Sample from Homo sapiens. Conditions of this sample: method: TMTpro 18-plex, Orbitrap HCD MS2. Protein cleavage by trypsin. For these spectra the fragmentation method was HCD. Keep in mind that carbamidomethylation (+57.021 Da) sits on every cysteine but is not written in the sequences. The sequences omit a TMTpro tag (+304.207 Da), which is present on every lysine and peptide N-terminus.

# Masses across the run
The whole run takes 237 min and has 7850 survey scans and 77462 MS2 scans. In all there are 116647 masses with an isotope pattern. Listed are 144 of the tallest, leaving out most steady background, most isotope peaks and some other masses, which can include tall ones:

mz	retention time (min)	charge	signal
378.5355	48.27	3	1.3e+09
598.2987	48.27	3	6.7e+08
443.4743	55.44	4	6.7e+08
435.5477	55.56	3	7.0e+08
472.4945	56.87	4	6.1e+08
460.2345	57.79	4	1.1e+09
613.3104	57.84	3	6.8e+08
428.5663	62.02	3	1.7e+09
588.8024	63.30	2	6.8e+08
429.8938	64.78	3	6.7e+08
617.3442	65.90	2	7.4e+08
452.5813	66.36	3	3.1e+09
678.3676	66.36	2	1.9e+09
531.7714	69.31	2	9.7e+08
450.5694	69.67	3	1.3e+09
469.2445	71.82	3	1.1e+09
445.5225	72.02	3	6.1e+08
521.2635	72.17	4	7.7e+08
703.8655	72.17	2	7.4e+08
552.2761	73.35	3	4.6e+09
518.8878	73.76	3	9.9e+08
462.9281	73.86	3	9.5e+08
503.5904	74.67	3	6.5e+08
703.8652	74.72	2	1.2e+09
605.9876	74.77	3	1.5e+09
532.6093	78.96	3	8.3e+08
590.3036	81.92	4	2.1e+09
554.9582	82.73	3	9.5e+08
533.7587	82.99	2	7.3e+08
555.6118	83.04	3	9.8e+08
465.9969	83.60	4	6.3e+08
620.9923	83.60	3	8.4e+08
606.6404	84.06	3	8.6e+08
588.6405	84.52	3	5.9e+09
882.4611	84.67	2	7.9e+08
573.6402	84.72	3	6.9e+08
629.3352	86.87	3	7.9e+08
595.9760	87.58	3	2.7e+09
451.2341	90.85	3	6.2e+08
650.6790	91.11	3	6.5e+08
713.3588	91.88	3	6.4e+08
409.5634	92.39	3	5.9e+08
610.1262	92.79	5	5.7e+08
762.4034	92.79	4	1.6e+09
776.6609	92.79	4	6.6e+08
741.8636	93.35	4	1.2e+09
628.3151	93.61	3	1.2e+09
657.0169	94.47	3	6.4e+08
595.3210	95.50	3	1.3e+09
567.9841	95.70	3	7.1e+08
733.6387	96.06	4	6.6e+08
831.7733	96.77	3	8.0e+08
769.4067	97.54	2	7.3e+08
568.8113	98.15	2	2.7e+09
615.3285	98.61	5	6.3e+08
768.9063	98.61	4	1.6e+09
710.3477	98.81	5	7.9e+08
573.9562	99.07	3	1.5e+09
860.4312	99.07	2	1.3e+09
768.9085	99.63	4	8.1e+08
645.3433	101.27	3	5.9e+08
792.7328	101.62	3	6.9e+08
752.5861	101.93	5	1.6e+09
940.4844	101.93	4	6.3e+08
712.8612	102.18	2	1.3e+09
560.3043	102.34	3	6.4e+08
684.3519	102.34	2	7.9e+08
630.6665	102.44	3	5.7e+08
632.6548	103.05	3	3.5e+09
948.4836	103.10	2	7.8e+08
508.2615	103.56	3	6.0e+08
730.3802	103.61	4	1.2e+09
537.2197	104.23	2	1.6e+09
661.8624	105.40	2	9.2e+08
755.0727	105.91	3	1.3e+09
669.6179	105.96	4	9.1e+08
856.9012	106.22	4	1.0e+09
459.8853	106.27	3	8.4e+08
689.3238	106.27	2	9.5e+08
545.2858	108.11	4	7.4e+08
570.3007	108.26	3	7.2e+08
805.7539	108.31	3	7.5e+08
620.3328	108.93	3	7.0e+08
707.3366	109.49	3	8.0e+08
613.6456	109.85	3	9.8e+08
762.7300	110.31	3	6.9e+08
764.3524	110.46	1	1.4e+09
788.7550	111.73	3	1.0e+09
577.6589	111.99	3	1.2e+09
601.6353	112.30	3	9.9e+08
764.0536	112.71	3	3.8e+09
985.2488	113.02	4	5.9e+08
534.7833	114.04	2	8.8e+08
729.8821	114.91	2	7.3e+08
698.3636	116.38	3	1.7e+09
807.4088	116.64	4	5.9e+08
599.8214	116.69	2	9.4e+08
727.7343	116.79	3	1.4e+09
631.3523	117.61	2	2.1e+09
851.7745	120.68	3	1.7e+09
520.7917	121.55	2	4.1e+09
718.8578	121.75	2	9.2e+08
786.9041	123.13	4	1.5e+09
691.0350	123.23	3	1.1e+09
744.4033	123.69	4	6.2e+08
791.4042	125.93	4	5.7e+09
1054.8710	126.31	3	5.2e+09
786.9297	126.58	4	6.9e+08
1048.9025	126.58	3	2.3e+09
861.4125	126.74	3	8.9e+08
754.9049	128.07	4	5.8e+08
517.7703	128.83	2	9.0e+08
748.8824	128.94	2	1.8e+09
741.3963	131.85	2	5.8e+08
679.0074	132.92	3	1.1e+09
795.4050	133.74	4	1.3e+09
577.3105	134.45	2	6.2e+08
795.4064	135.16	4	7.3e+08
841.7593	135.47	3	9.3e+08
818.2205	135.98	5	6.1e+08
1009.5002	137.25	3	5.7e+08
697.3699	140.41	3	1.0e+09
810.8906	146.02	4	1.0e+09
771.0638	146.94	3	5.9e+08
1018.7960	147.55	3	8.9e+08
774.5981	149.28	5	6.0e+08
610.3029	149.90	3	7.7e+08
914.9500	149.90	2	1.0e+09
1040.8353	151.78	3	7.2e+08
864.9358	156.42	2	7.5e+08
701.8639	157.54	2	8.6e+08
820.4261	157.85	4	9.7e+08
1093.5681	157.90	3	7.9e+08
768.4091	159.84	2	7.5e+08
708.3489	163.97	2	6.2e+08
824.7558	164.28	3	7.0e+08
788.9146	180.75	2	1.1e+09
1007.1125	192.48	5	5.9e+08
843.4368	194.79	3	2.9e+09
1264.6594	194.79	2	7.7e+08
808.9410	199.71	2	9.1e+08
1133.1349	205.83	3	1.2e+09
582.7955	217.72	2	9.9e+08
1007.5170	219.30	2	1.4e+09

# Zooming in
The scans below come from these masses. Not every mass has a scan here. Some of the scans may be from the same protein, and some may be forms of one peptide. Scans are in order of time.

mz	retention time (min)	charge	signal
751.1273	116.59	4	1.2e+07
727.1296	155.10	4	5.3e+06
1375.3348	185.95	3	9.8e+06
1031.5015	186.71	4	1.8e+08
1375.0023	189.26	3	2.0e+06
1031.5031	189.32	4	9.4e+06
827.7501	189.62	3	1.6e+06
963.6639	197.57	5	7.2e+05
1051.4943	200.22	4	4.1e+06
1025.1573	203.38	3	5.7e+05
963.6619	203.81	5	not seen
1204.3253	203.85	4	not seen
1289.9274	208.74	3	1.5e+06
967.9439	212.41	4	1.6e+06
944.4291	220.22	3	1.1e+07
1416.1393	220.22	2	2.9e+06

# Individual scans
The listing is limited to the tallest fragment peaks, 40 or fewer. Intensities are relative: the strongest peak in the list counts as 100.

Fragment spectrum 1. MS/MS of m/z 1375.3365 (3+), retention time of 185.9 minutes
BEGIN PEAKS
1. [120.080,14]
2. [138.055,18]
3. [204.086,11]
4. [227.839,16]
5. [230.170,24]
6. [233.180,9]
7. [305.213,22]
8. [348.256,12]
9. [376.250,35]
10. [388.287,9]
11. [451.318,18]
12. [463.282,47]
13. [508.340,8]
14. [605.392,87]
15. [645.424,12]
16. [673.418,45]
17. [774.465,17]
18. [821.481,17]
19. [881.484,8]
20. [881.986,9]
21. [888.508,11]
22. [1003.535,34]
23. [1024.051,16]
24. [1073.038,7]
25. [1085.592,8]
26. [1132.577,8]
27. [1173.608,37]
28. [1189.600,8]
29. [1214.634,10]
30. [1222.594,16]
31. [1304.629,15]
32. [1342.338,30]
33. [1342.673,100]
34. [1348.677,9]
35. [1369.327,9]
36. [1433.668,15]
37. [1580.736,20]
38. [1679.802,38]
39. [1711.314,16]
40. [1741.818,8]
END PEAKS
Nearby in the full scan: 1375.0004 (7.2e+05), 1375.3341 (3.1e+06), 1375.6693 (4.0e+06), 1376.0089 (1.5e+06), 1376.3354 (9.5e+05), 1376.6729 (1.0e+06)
Assignment: ASPITNDGEDEFVPSDGLDKDEYTFS(+79.97)PGK with an M+1 precursor
Confidence in the match: 98%
Fragment ions: {"120.080": "Imm-F", "305.213": "intact tag", "348.256": "a1", "376.250": "b1", "451.318": "y1", "463.282": "b2", "508.340": "y2", "605.392": "y3", "645.424": "a4", "673.418": "b4", "774.465": "b5", "821.481": "y5-H3PO4", "881.484": "y10-H3PO4++", "881.986": "y10-H3PO4++ 13C", "888.508": "b6", "1003.535": "b7", "1024.051": "y13-H3PO4++", "1073.038": "y13++", "1085.592": "y7-H3PO4", "1173.608": "y16-H3PO4++", "1189.600": "b9", "1214.634": "y8-H3PO4", "1222.594": "y16++", "1304.629": "b10", "1342.338": "parent-H3PO4+++", "1342.673": "parent-H3PO4+++ 13C", "1348.677": "b20++", "1369.327": "parent-NH3+++", "1433.668": "b11", "1580.736": "b12", "1679.802": "b13"}

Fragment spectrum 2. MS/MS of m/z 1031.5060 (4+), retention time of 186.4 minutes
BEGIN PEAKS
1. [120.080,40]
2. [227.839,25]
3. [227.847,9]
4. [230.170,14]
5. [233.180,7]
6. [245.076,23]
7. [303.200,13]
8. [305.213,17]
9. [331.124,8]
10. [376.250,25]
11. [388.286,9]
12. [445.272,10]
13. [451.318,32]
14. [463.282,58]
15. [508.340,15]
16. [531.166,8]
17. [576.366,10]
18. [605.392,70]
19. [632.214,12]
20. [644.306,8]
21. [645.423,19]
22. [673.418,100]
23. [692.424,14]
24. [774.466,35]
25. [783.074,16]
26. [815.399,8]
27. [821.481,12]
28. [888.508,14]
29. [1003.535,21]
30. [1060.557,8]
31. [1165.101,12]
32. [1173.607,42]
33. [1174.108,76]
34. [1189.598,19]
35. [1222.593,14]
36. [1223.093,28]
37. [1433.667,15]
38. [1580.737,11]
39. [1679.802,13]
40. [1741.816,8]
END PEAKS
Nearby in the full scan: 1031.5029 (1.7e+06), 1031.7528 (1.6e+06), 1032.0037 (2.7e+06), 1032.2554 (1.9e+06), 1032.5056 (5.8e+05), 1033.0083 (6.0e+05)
Assignment: ASPITNDGEDEFVPSDGLDKDEYT(+79.97)FSPGK
Confidence in the match: 40%
Lower-ranked matches: ASPITNDGEDEFVPS(+79.97)DGLDKDEYTFSPGK, 30%; ASPITNDGEDEFVPSDGLDKDEYTFS(+79.97)PGK, 25%
Positional isomers that this scan does not fully resolve.
Fragment ions for the first candidate: {"120.080": "Imm-F", "245.076": "int. ED", "303.200": "y3++", "305.213": "intact tag", "331.124": "int. TND", "376.250": "b1", "445.272": "b2-H2O", "451.318": "y1", "463.282": "b2", "508.340": "y2", "605.392": "y3", "645.423": "a4", "673.418": "b4", "692.424": "y4", "774.466": "b5", "815.399": "y16+++", "821.481": "y5-H2O", "888.508": "b6", "1003.535": "b7", "1060.557": "b8", "1173.607": "y16-H3PO4++", "1174.108": "y16-H3PO4++ 13C", "1189.598": "b9", "1222.593": "y16++", "1223.093": "y16++ 13C", "1433.667": "b11", "1580.737": "b12", "1679.802": "b13"}

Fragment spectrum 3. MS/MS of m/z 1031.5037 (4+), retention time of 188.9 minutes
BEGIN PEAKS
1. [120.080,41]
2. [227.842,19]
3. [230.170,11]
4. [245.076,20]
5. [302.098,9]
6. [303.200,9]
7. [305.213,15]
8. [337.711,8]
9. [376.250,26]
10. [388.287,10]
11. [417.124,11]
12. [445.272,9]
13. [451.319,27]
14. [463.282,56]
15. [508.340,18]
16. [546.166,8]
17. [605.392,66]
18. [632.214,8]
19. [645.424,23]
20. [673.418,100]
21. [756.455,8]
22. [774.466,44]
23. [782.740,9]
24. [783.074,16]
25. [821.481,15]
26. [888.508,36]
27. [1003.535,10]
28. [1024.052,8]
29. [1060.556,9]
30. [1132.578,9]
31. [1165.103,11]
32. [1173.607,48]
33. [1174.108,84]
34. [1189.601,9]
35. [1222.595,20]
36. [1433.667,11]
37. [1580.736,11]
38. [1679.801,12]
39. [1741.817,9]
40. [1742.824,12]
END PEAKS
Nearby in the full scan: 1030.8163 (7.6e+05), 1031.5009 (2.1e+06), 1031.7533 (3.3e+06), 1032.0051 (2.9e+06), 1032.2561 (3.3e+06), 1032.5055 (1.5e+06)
Assignment: ASPITNDGEDEFVPSDGLDKDEYTFS(+79.97)PGK
Confidence in the match: 99%
Fragment ions: {"120.080": "Imm-F", "245.076": "int. ED", "302.098": "int. DGE", "303.200": "y3++", "305.213": "intact tag", "337.711": "y4-H3PO4++", "376.250": "b1", "417.124": "int. DGED", "445.272": "b2-H2O", "451.319": "y1", "463.282": "b2", "508.340": "y2", "605.392": "y3", "645.424": "a4", "673.418": "b4", "756.455": "b5-H2O", "774.466": "b5", "821.481": "y5-H3PO4", "888.508": "b6", "1003.535": "b7", "1024.052": "y13-H3PO4++", "1060.556": "b8", "1173.607": "y16-H3PO4++", "1174.108": "y16-H3PO4++ 13C", "1189.601": "b9", "1222.595": "y16++", "1433.667": "b11", "1580.736": "b12", "1679.801": "b13"}

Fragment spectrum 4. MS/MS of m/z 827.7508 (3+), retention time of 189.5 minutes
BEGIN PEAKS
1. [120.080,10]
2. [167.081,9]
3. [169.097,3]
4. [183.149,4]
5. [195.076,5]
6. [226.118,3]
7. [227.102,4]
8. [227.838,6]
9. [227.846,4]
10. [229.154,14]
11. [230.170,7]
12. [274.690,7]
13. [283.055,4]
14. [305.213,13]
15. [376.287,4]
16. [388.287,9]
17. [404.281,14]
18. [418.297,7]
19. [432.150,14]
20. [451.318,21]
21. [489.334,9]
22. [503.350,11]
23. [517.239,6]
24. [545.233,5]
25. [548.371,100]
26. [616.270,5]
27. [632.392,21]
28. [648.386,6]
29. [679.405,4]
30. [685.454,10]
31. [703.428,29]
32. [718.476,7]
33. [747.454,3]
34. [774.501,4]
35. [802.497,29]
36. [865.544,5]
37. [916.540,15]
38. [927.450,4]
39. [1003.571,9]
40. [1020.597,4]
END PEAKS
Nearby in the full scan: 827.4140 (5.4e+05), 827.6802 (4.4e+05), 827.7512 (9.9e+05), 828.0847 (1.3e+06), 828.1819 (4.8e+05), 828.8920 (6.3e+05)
Assignment: VVEAVNSDS(+79.97)DSEFGIPK
Confidence in the match: 50%
Lower-ranked matches: VVEAVNSDSDS(+79.97)EFGIPK, 45%
Positional isomers that this scan does not fully resolve.
Fragment ions for the first candidate: {"120.080": "Imm-F", "274.690": "y2++", "305.213": "intact tag", "376.287": "a1", "404.281": "b1", "451.318": "y1", "503.350": "b2", "548.371": "y2", "632.392": "b3", "703.428": "b4", "718.476": "y4", "774.501": "a5", "802.497": "b5", "865.544": "y5", "916.540": "b6", "1003.571": "b7"}

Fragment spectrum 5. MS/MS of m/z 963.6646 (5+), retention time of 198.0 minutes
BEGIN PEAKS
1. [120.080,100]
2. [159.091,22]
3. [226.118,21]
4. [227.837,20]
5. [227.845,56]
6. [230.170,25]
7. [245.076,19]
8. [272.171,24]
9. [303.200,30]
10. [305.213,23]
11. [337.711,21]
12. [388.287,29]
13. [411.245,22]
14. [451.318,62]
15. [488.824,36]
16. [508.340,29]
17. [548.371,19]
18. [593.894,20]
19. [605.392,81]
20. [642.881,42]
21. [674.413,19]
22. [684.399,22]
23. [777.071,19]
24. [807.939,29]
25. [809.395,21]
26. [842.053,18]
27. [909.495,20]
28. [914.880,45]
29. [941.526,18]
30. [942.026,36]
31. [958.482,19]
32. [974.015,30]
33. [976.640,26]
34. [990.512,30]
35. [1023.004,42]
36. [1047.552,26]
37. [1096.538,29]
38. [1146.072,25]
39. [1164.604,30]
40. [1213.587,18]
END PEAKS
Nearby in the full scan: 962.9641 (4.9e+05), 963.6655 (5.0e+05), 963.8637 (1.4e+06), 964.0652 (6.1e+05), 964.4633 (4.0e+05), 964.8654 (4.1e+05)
Assignment: VKAS(+79.97)PITNDGEDEFVPS(+79.97)DGLDKDEYTFS(+79.97)PGK
Confidence in the match: 40%
Lower-ranked matches: VKAS(+79.97)PITNDGEDEFVPSDGLDKDEY(+79.97)TFS(+79.97)PGK, 25%; VKAS(+79.97)PITNDGEDEFVPSDGLDKDEYT(+79.97)FS(+79.97)PGK, 15%; other, 20%
Positional isomers that this scan does not fully resolve.
Fragment ions for the first candidate: {"120.080": "Imm-F", "245.076": "int. ED", "303.200": "y3++", "305.213": "intact tag", "337.711": "y4-H3PO4++", "411.245": "y5-H3PO4++", "451.318": "y1", "488.824": "b4-H3PO4++", "508.340": "y2", "593.894": "b6-H3PO4++", "605.392": "y3", "642.881": "b6++", "674.413": "y4-H3PO4", "684.399": "b7-H2O++", "807.939": "b9++", "842.053": "y16+++", "909.495": "b12-H3PO4++", "958.482": "b12++", "974.015": "b13-H3PO4++", "976.640": "b4-H3PO4", "1023.004": "b13++", "1047.552": "b14-H3PO4++", "1096.538": "b14++", "1146.072": "b15++", "1213.587": "y16-H3PO4++"}

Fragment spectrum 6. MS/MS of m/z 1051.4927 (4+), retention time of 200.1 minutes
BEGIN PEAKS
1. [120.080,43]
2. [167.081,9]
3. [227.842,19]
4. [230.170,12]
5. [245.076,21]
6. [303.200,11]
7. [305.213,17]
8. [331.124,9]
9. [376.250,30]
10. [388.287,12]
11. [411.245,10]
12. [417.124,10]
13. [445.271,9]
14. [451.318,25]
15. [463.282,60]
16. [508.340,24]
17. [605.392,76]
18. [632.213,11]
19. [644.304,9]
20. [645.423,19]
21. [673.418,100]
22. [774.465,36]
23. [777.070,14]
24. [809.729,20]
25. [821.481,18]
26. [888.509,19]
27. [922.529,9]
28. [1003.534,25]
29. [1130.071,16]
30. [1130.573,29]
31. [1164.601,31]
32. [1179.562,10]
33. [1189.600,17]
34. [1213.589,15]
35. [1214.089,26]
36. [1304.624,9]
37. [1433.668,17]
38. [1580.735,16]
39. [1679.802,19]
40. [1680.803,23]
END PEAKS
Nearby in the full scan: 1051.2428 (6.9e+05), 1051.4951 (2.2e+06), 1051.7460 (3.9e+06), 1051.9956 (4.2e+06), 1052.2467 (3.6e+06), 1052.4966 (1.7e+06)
Compared with scan 3, the neutral mass is about 79.96 Da heavier. Shared peaks include scan 3's b9, b11, b12, b13, y1, y2, y3 and y3++.
Assignment: ASPITNDGEDEFVPS(+79.97)DGLDKDEYTFS(+79.97)PGK
Confidence in the match: 90%
Lower-ranked matches: ASPITNDGEDEFVPSDGLDKDEY(+79.97)TFS(+79.97)PGK, 5%
Positional isomers that this scan does not fully resolve.
Fragment ions for the first candidate: {"120.080": "Imm-F", "245.076": "int. ED", "303.200": "y3++", "305.213": "intact tag", "331.124": "int. TND", "376.250": "b1", "411.245": "y5-H3PO4++", "417.124": "int. DGED", "445.271": "b2-H2O", "451.318": "y1", "463.282": "b2", "508.340": "y2", "605.392": "y3", "645.423": "a4", "673.418": "b4", "774.465": "b5", "821.481": "y5-H3PO4", "888.509": "b6", "922.529": "y6-H3PO4", "1003.534": "b7", "1189.600": "b9", "1213.589": "y16-H3PO4++", "1214.089": "y16-H3PO4++ 13C", "1304.624": "b10", "1433.668": "b11", "1580.735": "b12", "1679.802": "b13", "1680.803": "b13 13C"}

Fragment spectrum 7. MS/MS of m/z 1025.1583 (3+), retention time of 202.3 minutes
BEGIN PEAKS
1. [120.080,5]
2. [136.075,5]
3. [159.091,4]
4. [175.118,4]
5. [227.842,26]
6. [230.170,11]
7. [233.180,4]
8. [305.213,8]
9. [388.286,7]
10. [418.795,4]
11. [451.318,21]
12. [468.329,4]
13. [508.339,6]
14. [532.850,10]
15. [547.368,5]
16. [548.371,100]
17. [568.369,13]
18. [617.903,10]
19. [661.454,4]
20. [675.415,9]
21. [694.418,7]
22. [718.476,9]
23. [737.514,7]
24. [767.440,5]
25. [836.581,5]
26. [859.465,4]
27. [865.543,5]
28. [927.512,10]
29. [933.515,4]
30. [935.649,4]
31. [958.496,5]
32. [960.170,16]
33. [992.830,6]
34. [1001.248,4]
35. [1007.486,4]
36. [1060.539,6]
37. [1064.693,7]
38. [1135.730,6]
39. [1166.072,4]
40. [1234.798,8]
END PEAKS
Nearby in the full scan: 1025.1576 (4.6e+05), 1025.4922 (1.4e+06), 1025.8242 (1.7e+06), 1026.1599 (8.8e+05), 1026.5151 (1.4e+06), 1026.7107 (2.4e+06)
Assignment: KVVEAVNS(+79.97)DS(+79.97)DS(+79.97)EFGIPK
Confidence in the match: 90%
Fragment ions: {"120.080": "Imm-F", "305.213": "intact tag", "418.795": "b2++", "451.318": "y1", "468.329": "b3++", "532.850": "b4++", "548.371": "y2", "568.369": "b5++", "617.903": "b6++", "661.454": "y3", "718.476": "y4", "737.514": "b1", "836.581": "b2", "865.543": "y5", "935.649": "b3", "1064.693": "b4", "1135.730": "b5", "1234.798": "b6"}

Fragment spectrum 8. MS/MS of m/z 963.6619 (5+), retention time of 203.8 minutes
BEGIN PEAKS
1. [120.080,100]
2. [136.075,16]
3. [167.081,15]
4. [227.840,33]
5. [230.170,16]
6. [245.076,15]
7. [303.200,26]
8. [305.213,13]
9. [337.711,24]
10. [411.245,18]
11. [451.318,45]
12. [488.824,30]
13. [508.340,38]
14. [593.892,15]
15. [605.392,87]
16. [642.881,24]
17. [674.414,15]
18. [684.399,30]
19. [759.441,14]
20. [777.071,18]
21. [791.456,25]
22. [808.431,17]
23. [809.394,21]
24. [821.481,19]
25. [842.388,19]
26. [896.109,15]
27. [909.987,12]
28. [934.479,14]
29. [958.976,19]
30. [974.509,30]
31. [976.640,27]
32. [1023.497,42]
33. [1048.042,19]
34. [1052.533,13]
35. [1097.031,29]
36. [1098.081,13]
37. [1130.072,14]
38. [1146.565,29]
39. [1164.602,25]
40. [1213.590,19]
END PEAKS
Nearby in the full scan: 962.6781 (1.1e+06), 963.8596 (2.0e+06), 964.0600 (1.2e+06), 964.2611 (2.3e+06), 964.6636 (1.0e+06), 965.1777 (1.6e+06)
Assignment: VKAS(+79.97)PITNDGEDEFVPS(+79.97)DGLDKDEYTFS(+79.97)PGK
Confidence in the match: 40%
Lower-ranked matches: VKAS(+79.97)PIT(+79.97)NDGEDEFVPSDGLDKDEYTFS(+79.97)PGK, 20%; VKAS(+79.97)PITNDGEDEFVPSDGLDKDEYT(+79.97)FS(+79.97)PGK, 15%; VKAS(+79.97)PITNDGEDEFVPSDGLDKDEY(+79.97)TFS(+79.97)PGK, 10%; other, 15%
Positional isomers that this scan does not fully resolve.
Fragment ions for the first candidate: {"120.080": "Imm-F", "136.075": "Imm-Y", "245.076": "int. ED", "303.200": "y3++", "305.213": "intact tag", "337.711": "y4-H3PO4++", "411.245": "y5-H3PO4++", "451.318": "y1", "488.824": "b4-H3PO4++", "508.340": "y2", "593.892": "b6-H3PO4++", "605.392": "y3", "642.881": "b6++", "674.414": "y4-H3PO4", "684.399": "b7-H2O++", "821.481": "y5-H3PO4", "976.640": "b4-H3PO4", "1213.590": "y16-H3PO4++"}

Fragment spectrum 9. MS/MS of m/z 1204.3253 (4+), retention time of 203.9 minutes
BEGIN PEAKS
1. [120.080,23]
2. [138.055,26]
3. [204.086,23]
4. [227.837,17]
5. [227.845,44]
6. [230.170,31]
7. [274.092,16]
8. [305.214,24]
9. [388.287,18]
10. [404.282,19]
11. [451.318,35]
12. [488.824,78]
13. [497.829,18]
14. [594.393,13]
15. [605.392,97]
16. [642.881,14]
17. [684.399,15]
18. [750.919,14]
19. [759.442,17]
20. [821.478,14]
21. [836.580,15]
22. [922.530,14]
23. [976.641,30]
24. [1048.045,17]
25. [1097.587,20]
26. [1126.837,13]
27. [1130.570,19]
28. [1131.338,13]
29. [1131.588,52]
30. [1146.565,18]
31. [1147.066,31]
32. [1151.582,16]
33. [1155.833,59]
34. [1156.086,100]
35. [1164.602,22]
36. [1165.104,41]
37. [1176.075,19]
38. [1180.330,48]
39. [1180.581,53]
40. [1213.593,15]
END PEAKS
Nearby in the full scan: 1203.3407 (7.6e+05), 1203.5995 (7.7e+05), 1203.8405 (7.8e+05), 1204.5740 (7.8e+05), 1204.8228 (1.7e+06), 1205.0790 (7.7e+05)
Assignment: VKAS(+79.97)PITNDGEDEFVPS(+79.97)DGLDKDEYTFS(+79.97)PGK
Confidence in the match: 40%
Lower-ranked matches: VKAS(+79.97)PIT(+79.97)NDGEDEFVPSDGLDKDEYTFS(+79.97)PGK, 40%; VKAS(+79.97)PITNDGEDEFVPSDGLDKDEY(+79.97)TFS(+79.97)PGK, 5%; other, 15%
Positional isomers that this scan does not fully resolve.
Fragment ions for the first candidate: {"120.080": "Imm-F", "305.214": "intact tag", "404.282": "b1", "451.318": "y1", "488.824": "b4-H3PO4++", "605.392": "y3", "642.881": "b6++", "684.399": "b7-H2O++", "821.478": "y5-H3PO4", "836.580": "b2", "922.530": "y6-H3PO4", "976.641": "b4-H3PO4", "1213.593": "y16-H3PO4++"}

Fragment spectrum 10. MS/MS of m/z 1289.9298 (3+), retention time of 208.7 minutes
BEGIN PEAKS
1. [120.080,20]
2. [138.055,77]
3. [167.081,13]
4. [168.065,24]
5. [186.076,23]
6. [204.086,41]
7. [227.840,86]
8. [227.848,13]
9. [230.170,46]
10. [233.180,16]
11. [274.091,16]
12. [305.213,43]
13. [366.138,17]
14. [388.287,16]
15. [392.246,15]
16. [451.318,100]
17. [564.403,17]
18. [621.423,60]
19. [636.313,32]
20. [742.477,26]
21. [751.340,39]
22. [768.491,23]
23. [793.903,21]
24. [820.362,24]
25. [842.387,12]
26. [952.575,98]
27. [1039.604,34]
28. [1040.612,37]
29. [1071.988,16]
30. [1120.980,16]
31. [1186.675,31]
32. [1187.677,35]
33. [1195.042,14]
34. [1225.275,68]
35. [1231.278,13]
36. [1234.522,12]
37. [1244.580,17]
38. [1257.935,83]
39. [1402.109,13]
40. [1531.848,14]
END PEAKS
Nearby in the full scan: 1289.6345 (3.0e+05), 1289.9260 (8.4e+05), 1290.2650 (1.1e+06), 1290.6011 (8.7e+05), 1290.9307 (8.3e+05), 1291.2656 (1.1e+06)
Assignment: SEDDS(+79.97)AKFDSNEEDSAS(+79.97)VFSPSFGLK
Confidence in the match: 30%
Lower-ranked matches: SEDDS(+79.97)AKFDSNEEDS(+79.97)ASVFSPSFGLK, 30%; SEDDS(+79.97)AKFDS(+79.97)NEEDSASVFSPSFGLK, 30%
Positional isomers that this scan does not fully resolve.
Fragment ions for the first candidate: {"120.080": "Imm-F", "305.213": "intact tag", "392.246": "b1", "451.318": "y1", "564.403": "y2", "621.423": "y3", "636.313": "b3", "751.340": "b4", "768.491": "y4", "820.362": "b5-H3PO4", "842.387": "b9++", "952.575": "y6", "1039.604": "y7", "1040.612": "y7 13C", "1186.675": "y8", "1187.677": "y8 13C"}

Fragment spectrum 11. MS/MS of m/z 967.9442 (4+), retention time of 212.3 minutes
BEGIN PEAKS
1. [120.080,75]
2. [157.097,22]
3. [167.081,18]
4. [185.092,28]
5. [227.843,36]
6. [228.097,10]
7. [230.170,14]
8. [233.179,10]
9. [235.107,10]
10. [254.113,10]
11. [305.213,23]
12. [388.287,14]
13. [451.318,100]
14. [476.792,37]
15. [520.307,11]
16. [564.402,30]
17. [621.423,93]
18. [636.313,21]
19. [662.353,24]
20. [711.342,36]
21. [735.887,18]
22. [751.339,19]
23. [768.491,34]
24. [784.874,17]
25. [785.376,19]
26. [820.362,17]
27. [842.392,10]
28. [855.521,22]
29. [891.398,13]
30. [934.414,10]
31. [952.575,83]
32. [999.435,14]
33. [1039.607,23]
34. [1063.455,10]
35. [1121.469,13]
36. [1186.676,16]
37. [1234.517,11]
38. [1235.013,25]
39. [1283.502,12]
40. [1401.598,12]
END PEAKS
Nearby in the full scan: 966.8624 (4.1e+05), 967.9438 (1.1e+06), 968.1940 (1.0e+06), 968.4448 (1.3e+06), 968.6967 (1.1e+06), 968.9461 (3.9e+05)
Assignment: SEDDS(+79.97)AKFDSN(+0.98)EEDS(+79.97)ASVFSPSFGLK
Confidence in the match: 45%
Lower-ranked matches: SEDDS(+79.97)AKFDSNEEDS(+79.97)ASVFSPSFGLK with an M+1 precursor, 15%; SEDDS(+79.97)AKFDSNEEDSAS(+79.97)VFSPSFGLK with an M+1 precursor, 15%; SEDDS(+79.97)AKFDS(+79.97)NEEDSASVFSPSFGLK with an M+1 precursor, 10%
Fragment ions for the first candidate: {"120.080": "Imm-F", "157.097": "int. SP-CO", "167.081": "int. SP-H2O", "185.092": "int. SP", "235.107": "int. FS", "305.213": "intact tag", "451.318": "y1", "476.792": "y6++", "520.307": "y7++", "564.402": "y2", "621.423": "y3", "636.313": "b3", "662.353": "b7-H3PO4++", "711.342": "b7++", "735.887": "b8-H3PO4++", "751.339": "b4", "768.491": "y4", "784.874": "b8++", "785.376": "b8++ 13C", "820.362": "b5-H3PO4", "842.392": "b9++", "855.521": "y5", "891.398": "b6-H3PO4", "934.414": "b11-H2O++", "952.575": "y6", "999.435": "b12-NH3++", "1039.607": "y7", "1063.455": "b13-H2O++", "1121.469": "b14-NH3++", "1186.676": "y8", "1283.502": "b17-H2O++"}

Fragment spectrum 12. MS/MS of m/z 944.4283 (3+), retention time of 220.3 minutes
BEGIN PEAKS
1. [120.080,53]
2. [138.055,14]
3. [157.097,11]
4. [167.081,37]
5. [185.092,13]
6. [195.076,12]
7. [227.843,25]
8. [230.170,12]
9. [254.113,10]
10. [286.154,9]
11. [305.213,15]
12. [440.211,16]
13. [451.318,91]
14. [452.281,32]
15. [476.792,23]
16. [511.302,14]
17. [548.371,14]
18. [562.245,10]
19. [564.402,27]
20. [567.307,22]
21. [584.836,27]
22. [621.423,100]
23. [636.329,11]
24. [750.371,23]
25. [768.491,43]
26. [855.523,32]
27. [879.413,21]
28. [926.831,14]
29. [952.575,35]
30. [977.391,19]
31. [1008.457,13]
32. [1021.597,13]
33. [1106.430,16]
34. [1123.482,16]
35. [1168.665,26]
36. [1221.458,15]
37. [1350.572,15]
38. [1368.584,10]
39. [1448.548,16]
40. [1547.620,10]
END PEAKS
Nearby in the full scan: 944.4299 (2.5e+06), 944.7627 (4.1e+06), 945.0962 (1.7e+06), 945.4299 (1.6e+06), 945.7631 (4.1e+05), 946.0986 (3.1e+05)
Assignment: FDS(+79.97)NEEDSASVFS(+79.97)PSFGLK
Confidence in the match: 99%
Fragment ions: {"120.080": "Imm-F", "157.097": "int. PS-CO", "167.081": "int. PS-H2O", "185.092": "int. PS", "305.213": "intact tag", "451.318": "y1", "452.281": "b1", "476.792": "y6++", "511.302": "y7-H3PO4++", "564.402": "y2", "567.307": "b2", "584.836": "y8-H3PO4++", "621.423": "y3", "636.329": "b3-H3PO4", "750.371": "b4-H3PO4", "768.491": "y4", "855.523": "y5", "879.413": "b5-H3PO4", "952.575": "y6", "977.391": "b5", "1008.457": "b6-H3PO4", "1021.597": "y7-H3PO4", "1106.430": "b6", "1123.482": "b7-H3PO4", "1168.665": "y8-H3PO4", "1221.458": "b7", "1368.584": "b10-H3PO4", "1448.548": "b10-H2O", "1547.620": "b11-H2O"}

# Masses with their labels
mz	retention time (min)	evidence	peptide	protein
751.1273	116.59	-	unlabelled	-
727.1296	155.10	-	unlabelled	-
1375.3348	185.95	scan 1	ASPITNDGEDEFVPSDGLDKDEYTFS(+79.97)PGK with an M+1 precursor	TOP2B
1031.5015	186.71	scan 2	ASPITNDGEDEFVPSDGLDKDEYT(+79.97)FSPGK (site uncertain)	TOP2B
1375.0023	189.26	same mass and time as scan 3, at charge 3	ASPITNDGEDEFVPSDGLDKDEYTFS(+79.97)PGK	TOP2B
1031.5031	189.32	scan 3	ASPITNDGEDEFVPSDGLDKDEYTFS(+79.97)PGK	TOP2B
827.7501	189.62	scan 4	VVEAVNSDS(+79.97)DSEFGIPK (site uncertain)	TOP2B
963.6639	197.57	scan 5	VKAS(+79.97)PITNDGEDEFVPS(+79.97)DGLDKDEYTFS(+79.97)PGK (only a guess)	TOP2B, if the peptide is right
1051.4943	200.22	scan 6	ASPITNDGEDEFVPS(+79.97)DGLDKDEYTFS(+79.97)PGK (site uncertain)	TOP2B
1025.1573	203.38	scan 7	KVVEAVNS(+79.97)DS(+79.97)DS(+79.97)EFGIPK	TOP2B
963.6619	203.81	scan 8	VKAS(+79.97)PITNDGEDEFVPS(+79.97)DGLDKDEYTFS(+79.97)PGK (site uncertain)	TOP2B
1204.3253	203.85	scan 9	VKAS(+79.97)PITNDGEDEFVPS(+79.97)DGLDKDEYTFS(+79.97)PGK (site uncertain)	TOP2B
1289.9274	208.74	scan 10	SEDDS(+79.97)AKFDSNEEDSAS(+79.97)VFSPSFGLK (site uncertain)	TOP2B
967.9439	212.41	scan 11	SEDDS(+79.97)AKFDSN(+0.98)EEDS(+79.97)ASVFSPSFGLK (modification uncertain)	TOP2B
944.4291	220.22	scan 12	FDS(+79.97)NEEDSASVFS(+79.97)PSFGLK	TOP2B
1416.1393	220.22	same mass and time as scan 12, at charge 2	FDS(+79.97)NEEDSASVFS(+79.97)PSFGLK	TOP2B

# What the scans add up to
- Scans 1, 2, 3, 4, 6, 7, 8, 9, 10, 11 and 12: 6 peptides of DNA topoisomerase 2-beta (TOP2B, Q02880). These scans cover residues 1397-1427, 1457-1482 and 1515-1532 of its 1626 residues. Scan 5 may belong here too.